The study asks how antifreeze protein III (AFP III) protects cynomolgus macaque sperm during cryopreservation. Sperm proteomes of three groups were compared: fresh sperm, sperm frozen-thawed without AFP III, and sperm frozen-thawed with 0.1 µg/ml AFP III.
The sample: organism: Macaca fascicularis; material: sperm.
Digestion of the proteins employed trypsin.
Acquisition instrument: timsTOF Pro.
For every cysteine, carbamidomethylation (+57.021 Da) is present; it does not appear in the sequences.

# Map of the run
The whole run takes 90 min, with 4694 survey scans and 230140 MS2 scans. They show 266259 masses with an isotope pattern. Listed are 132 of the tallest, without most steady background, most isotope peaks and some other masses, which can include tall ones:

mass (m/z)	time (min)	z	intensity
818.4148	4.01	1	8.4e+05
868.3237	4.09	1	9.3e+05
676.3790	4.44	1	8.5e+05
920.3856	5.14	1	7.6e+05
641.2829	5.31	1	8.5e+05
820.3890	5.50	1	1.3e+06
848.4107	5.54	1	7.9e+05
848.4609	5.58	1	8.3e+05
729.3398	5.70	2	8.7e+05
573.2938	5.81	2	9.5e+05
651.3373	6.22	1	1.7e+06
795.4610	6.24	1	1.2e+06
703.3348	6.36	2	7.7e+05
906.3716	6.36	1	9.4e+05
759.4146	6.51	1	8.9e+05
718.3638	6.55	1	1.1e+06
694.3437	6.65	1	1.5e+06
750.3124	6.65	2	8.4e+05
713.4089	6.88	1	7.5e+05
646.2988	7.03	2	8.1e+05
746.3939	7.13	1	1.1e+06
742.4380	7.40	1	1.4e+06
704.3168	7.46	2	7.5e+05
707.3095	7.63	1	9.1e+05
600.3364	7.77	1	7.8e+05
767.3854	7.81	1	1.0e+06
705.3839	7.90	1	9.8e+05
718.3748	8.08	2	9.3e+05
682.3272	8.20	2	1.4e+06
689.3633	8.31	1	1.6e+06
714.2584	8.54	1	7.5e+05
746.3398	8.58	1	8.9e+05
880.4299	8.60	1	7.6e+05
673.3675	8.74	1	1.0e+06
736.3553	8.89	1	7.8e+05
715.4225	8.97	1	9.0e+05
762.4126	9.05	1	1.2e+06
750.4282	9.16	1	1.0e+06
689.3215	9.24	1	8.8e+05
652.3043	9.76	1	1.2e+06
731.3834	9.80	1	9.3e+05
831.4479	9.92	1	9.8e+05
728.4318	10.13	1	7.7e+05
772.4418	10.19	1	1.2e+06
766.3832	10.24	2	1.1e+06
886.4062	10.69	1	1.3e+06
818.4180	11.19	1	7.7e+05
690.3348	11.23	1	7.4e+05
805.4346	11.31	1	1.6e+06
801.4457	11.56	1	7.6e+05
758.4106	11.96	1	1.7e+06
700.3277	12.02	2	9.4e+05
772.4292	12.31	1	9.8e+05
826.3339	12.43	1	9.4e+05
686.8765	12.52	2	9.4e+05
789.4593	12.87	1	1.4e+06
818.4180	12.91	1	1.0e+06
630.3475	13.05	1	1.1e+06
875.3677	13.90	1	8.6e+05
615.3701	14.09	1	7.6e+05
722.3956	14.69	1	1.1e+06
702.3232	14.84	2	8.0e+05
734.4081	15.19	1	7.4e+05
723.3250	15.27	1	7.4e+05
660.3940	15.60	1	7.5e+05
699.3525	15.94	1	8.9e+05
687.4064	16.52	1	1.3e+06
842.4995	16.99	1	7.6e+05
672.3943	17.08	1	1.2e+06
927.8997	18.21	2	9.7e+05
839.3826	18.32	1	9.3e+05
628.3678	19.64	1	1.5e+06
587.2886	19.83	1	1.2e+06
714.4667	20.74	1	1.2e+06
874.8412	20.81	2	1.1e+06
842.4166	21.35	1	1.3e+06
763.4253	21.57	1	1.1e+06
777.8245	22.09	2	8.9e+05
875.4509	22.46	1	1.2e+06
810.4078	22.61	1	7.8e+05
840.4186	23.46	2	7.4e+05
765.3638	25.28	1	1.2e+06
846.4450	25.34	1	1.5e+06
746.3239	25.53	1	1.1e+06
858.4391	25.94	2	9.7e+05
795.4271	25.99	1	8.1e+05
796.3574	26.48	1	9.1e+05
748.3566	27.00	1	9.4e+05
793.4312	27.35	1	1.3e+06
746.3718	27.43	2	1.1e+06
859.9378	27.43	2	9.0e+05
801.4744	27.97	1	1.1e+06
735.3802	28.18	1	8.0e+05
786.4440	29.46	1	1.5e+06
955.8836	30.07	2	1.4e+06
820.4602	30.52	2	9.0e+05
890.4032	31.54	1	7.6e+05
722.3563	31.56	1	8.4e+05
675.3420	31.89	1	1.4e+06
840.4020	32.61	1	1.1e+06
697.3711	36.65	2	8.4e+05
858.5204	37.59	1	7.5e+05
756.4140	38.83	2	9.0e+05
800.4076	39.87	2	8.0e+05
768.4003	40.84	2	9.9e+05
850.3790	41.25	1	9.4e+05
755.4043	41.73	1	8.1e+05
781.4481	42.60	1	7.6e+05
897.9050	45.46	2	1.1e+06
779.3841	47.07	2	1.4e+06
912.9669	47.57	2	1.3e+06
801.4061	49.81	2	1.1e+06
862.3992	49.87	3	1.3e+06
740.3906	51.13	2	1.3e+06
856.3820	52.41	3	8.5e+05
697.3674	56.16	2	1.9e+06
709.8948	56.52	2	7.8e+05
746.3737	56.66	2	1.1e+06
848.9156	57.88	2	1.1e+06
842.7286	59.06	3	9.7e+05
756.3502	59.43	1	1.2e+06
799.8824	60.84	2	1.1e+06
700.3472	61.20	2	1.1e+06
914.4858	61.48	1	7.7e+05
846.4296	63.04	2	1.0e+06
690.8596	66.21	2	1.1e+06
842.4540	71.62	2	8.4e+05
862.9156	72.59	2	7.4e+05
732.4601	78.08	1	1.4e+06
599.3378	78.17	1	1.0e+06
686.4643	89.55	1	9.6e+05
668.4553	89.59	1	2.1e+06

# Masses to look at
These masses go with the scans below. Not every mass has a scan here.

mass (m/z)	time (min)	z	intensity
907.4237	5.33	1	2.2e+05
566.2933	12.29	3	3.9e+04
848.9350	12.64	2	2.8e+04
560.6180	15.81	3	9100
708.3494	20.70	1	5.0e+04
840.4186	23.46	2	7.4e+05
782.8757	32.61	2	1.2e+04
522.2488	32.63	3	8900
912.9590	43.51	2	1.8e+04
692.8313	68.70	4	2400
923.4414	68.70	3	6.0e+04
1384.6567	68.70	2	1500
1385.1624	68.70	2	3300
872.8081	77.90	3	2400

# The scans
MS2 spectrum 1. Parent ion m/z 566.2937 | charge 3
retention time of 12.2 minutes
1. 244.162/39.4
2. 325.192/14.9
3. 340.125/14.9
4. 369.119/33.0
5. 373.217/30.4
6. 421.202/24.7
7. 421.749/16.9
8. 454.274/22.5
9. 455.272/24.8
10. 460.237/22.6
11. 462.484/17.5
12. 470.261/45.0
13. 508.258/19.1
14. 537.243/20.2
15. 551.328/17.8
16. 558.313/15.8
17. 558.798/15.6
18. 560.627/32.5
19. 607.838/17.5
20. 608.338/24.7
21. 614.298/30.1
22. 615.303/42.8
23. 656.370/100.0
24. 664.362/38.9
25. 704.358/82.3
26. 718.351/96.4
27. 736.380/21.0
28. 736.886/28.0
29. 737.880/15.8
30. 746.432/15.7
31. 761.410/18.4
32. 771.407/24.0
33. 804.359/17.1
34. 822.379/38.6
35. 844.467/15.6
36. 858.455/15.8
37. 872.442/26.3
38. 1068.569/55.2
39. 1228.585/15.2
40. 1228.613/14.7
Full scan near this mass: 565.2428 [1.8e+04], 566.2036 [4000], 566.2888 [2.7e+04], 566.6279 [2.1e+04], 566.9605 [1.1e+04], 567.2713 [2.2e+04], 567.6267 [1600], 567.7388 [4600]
Putative peptide: QPCPVTRPPPPPEPK (0.99)
Ions assigned: 244.162 = y2 | 470.261 = y4 | 664.362 = y6 | 761.410 = y7 | 858.455 = y8 | 558.313 = y10^2 | 607.838 = y11^2 | 656.370 = y12^2 | 736.380 = y13^2 | 369.119 = b3-17 | 822.379 = b7-17 | 508.258 = b9-18^2 | 718.351 = b13-18^2 | 560.627 = precursor-17^3 | 421.202 = internal PPPE | 454.274 = internal PVTR | 551.328 = internal PVTRP | 608.338 = y11^2 iso1 | 736.886 = y13^2 iso1

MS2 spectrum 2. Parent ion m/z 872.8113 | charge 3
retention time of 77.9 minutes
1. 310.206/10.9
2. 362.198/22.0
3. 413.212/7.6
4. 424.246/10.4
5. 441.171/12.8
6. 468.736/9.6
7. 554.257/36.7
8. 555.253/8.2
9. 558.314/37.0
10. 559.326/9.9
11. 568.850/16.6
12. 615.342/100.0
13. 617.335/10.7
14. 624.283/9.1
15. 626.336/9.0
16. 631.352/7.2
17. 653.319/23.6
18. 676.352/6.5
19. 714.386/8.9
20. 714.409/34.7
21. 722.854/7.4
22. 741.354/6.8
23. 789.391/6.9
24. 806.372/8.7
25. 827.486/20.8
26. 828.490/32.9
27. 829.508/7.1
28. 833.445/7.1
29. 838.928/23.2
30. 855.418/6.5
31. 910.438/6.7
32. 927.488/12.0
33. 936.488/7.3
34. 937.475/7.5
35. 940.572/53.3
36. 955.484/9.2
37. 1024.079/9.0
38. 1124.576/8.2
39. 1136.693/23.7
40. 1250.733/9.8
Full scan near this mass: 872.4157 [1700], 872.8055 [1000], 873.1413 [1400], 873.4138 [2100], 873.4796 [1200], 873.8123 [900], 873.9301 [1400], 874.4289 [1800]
Putative peptide: YNYLVSTLVANQNPVLLVGPVGTGK (0.99)
Ions assigned: 362.198 = y4 | 558.314 = y6 | 615.342 = y7 | 714.409 = y8 | 827.486 = y9 | 940.572 = y10 | 1136.693 = y12 | 568.850 = y12^2 | 1250.733 = y13 | 441.171 = b3 | 554.257 = b4 | 653.319 = b5 | 1124.576 = b10 | 936.488 = b8-18 | 937.475 = b8-17 | 413.212 = internal VANQ

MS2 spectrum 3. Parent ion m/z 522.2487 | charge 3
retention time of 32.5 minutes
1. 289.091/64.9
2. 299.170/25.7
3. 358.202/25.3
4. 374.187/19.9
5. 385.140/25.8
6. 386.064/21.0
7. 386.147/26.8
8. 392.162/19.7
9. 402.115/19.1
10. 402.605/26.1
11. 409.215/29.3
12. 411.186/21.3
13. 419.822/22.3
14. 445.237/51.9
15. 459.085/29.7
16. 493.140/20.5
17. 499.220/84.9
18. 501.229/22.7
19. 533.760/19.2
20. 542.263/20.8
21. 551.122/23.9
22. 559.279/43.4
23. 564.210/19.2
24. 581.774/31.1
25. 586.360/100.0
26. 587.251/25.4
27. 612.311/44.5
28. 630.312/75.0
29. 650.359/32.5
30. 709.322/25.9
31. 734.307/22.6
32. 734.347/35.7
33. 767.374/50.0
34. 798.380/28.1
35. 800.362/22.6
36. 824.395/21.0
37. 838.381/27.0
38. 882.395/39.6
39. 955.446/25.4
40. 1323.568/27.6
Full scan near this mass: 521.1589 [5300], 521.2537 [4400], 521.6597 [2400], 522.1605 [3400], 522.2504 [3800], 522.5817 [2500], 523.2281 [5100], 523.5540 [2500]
Putative peptide: PCQLLADHANSPNK (0.99)
Ions assigned: 358.202 = y3 | 445.237 = y4 | 559.279 = y5 | 630.312 = y6 | 767.374 = y7 | 882.395 = y8 | 533.760 = y10^2 | 734.347 = y13^2 | 386.147 = b3 | 499.220 = b4 | 612.311 = b5 | 798.380 = b7 | 542.263 = y5-17

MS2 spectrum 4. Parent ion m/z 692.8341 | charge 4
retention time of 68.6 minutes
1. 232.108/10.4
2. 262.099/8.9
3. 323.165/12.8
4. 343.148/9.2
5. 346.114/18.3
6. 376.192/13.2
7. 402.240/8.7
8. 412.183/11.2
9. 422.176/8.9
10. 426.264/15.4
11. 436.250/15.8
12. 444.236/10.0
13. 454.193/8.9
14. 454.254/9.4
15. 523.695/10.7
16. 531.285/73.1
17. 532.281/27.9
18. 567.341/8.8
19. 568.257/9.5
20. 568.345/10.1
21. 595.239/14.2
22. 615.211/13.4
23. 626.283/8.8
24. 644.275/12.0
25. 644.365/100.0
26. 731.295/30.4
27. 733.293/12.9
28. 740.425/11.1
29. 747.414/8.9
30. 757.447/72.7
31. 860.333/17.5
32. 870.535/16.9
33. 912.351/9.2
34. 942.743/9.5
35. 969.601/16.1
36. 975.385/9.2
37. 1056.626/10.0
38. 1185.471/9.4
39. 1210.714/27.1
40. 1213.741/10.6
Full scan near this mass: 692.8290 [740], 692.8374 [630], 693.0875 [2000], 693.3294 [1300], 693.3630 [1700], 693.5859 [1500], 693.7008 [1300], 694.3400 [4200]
Putative peptide: DCVGAEVENACANPAPGSVILLENLR (0.90)
Ions assigned: 402.240 = y3 | 531.285 = y4 | 644.365 = y5 | 757.447 = y6 | 870.535 = y7 | 969.601 = y8 | 1056.626 = y9 | 1210.714 = y11 | 731.295 = b7 | 860.333 = b8 | 740.425 = y6-17 | 346.114 = internal NAC | 567.341 = internal PGSVIL

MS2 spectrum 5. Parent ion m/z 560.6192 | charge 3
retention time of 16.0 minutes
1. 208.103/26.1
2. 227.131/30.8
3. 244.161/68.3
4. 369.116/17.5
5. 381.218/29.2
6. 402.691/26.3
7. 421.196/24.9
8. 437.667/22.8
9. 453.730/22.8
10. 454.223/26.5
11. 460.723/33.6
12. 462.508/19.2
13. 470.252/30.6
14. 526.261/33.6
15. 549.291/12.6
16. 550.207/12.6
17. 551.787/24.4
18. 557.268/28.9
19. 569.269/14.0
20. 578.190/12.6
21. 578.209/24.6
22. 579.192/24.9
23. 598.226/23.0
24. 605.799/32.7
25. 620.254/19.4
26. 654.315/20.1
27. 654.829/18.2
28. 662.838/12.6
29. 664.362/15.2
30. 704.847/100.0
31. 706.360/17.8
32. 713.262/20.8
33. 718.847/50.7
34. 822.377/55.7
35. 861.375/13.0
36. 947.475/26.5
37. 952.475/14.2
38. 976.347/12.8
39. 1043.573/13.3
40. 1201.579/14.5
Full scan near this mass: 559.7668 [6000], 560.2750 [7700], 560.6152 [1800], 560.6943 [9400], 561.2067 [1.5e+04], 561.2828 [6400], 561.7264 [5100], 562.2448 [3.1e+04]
Against scan 1, the neutral mass is about 17.02 Da lighter. Shared peaks include that scan's y2, y4 and y6.
Putative peptide: [Gln->pyro-Glu]-QPCPVTRPPPPPEPK (0.90)
Ions assigned: 244.161 = y2 | 470.252 = y4 | 664.362 = y6 | 381.218 = y7^2 | 369.116 = b3 | 822.377 = b7 | 557.268 = b10^2 | 605.799 = b11^2 | 654.315 = b12^2 | 718.847 = b13^2 | 549.291 = y5-18 | 402.691 = b7-18^2

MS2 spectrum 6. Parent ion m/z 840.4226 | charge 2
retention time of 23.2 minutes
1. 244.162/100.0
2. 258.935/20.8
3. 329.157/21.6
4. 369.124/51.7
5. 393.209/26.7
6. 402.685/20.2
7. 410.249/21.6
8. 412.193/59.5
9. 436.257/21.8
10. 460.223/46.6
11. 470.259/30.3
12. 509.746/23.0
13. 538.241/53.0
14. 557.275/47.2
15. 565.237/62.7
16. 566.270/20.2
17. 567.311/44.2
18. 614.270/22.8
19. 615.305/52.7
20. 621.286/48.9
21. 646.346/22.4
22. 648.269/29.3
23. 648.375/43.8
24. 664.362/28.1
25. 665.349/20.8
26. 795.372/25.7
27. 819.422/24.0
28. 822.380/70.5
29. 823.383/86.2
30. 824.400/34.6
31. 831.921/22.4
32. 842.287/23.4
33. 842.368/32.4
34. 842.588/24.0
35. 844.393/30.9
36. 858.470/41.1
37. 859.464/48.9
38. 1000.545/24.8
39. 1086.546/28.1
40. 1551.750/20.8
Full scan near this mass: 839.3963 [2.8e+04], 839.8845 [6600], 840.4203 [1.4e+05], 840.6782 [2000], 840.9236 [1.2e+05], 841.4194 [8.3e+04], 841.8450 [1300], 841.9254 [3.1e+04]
The same neutral mass as scan 5, in a different charge state, but 7 min later. Shared peaks include scan 5's b3, b7, b10^2, y2, y4 and y6.
Putative peptide: [Gln->pyro-Glu]-QPCPVTRPPPPPEPK (0.99)
Ions assigned: 244.162 = y2 | 470.259 = y4 | 567.311 = y5 | 664.362 = y6 | 858.470 = y8 | 369.124 = b3 | 565.237 = b5 | 822.380 = b7 | 460.223 = b8^2 | 557.275 = b10^2 | 646.346 = y6-18 | 648.269 = b6-18 | 402.685 = b7-18^2 | 831.921 = precursor-17^2 | 615.305 = internal PPPPPE | 648.375 = internal PVTRPP

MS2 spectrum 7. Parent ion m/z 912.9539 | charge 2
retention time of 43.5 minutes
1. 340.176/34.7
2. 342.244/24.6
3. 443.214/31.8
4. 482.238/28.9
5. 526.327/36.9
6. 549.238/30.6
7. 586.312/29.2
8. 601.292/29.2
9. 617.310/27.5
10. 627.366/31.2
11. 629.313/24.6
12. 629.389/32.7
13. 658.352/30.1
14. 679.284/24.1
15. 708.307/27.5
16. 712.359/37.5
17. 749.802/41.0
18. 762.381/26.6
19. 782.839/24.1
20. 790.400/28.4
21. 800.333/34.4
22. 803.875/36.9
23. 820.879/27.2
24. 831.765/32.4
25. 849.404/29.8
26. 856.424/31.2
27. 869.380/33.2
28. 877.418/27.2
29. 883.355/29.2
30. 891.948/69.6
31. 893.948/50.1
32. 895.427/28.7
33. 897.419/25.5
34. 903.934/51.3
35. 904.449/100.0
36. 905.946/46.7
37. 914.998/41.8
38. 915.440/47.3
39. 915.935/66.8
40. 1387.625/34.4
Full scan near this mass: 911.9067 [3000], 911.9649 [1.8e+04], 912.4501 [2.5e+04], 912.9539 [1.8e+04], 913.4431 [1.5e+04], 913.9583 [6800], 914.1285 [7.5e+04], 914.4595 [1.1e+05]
Putative peptide: LAIGK[Carbamyl]TGEYSGIIDCGK (0.20) / LAIGKTGEYSGIIDCGK[Carbamyl] (0.15)
Same sequence; the site is what is uncertain.
Ions assigned, taking the likeliest candidate: 762.381 = y7 | 849.404 = y8 | 856.424 = y16^2 | 526.327 = b5 | 904.449 = precursor-17^2

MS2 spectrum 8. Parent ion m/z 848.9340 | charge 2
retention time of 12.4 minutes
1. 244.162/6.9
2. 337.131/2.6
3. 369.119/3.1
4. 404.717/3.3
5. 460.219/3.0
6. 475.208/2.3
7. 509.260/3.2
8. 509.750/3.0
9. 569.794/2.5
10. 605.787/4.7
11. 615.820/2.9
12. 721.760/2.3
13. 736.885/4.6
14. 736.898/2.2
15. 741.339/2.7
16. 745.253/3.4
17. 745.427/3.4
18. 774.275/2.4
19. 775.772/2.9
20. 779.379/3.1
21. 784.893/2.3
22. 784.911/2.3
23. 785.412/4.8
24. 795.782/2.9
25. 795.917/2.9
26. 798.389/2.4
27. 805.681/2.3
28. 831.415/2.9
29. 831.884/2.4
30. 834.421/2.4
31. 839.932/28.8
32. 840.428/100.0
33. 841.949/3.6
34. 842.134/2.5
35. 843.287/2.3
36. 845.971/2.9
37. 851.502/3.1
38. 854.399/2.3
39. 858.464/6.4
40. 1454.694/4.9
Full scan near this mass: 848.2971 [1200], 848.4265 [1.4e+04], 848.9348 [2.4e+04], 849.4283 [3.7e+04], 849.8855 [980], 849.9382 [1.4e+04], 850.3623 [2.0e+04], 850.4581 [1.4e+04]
Putative peptide: QPCPVTRPPPPPEPK (0.60)
Ions assigned: 244.162 = y2 | 858.464 = y8 | 784.911 = y14^2 | 369.119 = b3-17 | 460.219 = b8-17^2 | 839.932 = precursor-18^2 | 840.428 = precursor-17^2

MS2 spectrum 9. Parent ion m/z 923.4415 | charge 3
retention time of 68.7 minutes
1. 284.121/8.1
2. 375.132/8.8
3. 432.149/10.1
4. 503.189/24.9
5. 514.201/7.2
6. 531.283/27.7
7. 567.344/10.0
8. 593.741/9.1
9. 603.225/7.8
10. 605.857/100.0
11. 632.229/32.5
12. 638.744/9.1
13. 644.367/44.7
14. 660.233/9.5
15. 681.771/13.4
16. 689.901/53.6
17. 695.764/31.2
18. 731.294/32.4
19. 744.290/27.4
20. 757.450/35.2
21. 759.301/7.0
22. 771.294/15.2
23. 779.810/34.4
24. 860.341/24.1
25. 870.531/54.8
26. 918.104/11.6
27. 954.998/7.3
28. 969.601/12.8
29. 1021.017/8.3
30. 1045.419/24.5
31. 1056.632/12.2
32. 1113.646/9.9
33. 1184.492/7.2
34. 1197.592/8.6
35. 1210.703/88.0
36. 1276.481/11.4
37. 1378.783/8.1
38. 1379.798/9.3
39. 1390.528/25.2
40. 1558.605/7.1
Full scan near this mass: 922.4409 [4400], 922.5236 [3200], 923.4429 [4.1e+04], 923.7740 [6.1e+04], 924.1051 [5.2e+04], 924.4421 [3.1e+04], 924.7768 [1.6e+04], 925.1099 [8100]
The same neutral mass as scan 4, at another charge and at about the same time. Shared peaks include scan 4's b8, y4, y5, y6, y7, y8, y9 and y11.
Putative peptide: DCVGAEVENACANPAPGSVILLENLR (0.99)
Ions assigned: 531.283 = y4 | 644.367 = y5 | 757.450 = y6 | 870.531 = y7 | 969.601 = y8 | 1056.632 = y9 | 1113.646 = y10 | 1210.703 = y11 | 605.857 = y11^2 | 1378.783 = y13 | 689.901 = y13^2 | 954.998 = y18^2 | 1197.592 = y23^2 | 375.132 = b3 | 432.149 = b4 | 503.189 = b5 | 632.229 = b6 | 731.294 = b7 | 860.341 = b8 | 1045.419 = b10 | 1276.481 = b12 | 1390.528 = b13 | 1558.605 = b15 | 567.344 = internal PGSVIL | 1379.798 = y13 iso1

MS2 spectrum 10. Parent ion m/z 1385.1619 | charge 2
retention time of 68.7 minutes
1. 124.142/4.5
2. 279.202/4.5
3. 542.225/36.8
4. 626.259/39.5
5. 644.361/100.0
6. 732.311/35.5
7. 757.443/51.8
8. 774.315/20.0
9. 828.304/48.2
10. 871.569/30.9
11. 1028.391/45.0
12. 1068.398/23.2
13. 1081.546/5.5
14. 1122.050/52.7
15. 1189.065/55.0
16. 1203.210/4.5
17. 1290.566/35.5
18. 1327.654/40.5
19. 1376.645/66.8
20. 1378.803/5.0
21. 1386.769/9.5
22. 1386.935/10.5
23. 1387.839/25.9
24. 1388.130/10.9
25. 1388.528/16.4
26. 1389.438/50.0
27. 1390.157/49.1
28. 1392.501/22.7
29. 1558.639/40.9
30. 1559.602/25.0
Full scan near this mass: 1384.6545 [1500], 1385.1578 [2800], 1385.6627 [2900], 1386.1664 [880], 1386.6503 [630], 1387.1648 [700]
Putative peptide: DCVGAEVENACANPAPGSVILLENLR selected as M+1 (0.55)
Ions assigned: 644.361 = y5 | 757.443 = y6 | 1378.803 = y13 | 1558.639 = b15 | 1028.391 = b10-17

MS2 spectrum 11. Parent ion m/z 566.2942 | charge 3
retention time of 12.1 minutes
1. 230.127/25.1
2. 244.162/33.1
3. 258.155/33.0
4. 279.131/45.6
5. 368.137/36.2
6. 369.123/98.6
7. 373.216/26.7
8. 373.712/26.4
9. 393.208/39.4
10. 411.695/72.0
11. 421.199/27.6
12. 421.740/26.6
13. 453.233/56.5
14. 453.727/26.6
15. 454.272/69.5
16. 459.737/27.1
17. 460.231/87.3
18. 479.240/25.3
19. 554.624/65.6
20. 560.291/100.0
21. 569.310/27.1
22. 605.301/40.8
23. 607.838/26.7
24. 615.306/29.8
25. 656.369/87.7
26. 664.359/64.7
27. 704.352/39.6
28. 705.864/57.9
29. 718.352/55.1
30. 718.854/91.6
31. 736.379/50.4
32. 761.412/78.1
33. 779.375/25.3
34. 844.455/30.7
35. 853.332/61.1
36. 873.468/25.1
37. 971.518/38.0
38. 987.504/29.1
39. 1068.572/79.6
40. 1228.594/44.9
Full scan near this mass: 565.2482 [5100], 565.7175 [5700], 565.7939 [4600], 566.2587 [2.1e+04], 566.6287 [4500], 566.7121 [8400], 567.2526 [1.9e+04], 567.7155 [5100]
The same precursor as scan 1 and at about the same time. Recurring here: scan 1's y2, y6, y7, y11^2, y12^2 and y13^2.
Putative peptide: QPCPVTRPPPPPEPK (0.90)
Ions assigned: 244.162 = y2 | 664.359 = y6 | 761.412 = y7 | 607.838 = y11^2 | 656.369 = y12^2 | 736.379 = y13^2 | 453.233 = y4-17 | 368.137 = b3-18 | 369.123 = b3-17 | 411.695 = b7-17^2 | 459.737 = b8-18^2 | 605.301 = b11-18^2 | 718.352 = b13-18^2 | 718.854 = b13-17^2 | 560.291 = precursor-18^3 | 421.199 = internal PPPE | 454.272 = internal PVTR | 615.306 = internal PPPPPE

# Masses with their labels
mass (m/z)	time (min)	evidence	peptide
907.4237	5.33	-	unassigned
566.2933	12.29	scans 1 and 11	QPCPVTRPPPPPEPK
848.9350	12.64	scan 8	QPCPVTRPPPPPEPK (uncertain)
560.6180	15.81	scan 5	[Gln->pyro-Glu]-QPCPVTRPPPPPEPK
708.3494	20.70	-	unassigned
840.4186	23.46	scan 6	[Gln->pyro-Glu]-QPCPVTRPPPPPEPK
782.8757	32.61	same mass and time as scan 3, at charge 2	PCQLLADHANSPNK
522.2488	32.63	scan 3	PCQLLADHANSPNK
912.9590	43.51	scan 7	LAIGK[Carbamyl]TGEYSGIIDCGK (only a guess)
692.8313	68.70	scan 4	DCVGAEVENACANPAPGSVILLENLR
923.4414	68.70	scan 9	DCVGAEVENACANPAPGSVILLENLR
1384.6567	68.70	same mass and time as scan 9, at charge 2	DCVGAEVENACANPAPGSVILLENLR
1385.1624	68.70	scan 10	DCVGAEVENACANPAPGSVILLENLR selected as M+1 (uncertain)
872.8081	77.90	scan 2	YNYLVSTLVANQNPVLLVGPVGTGK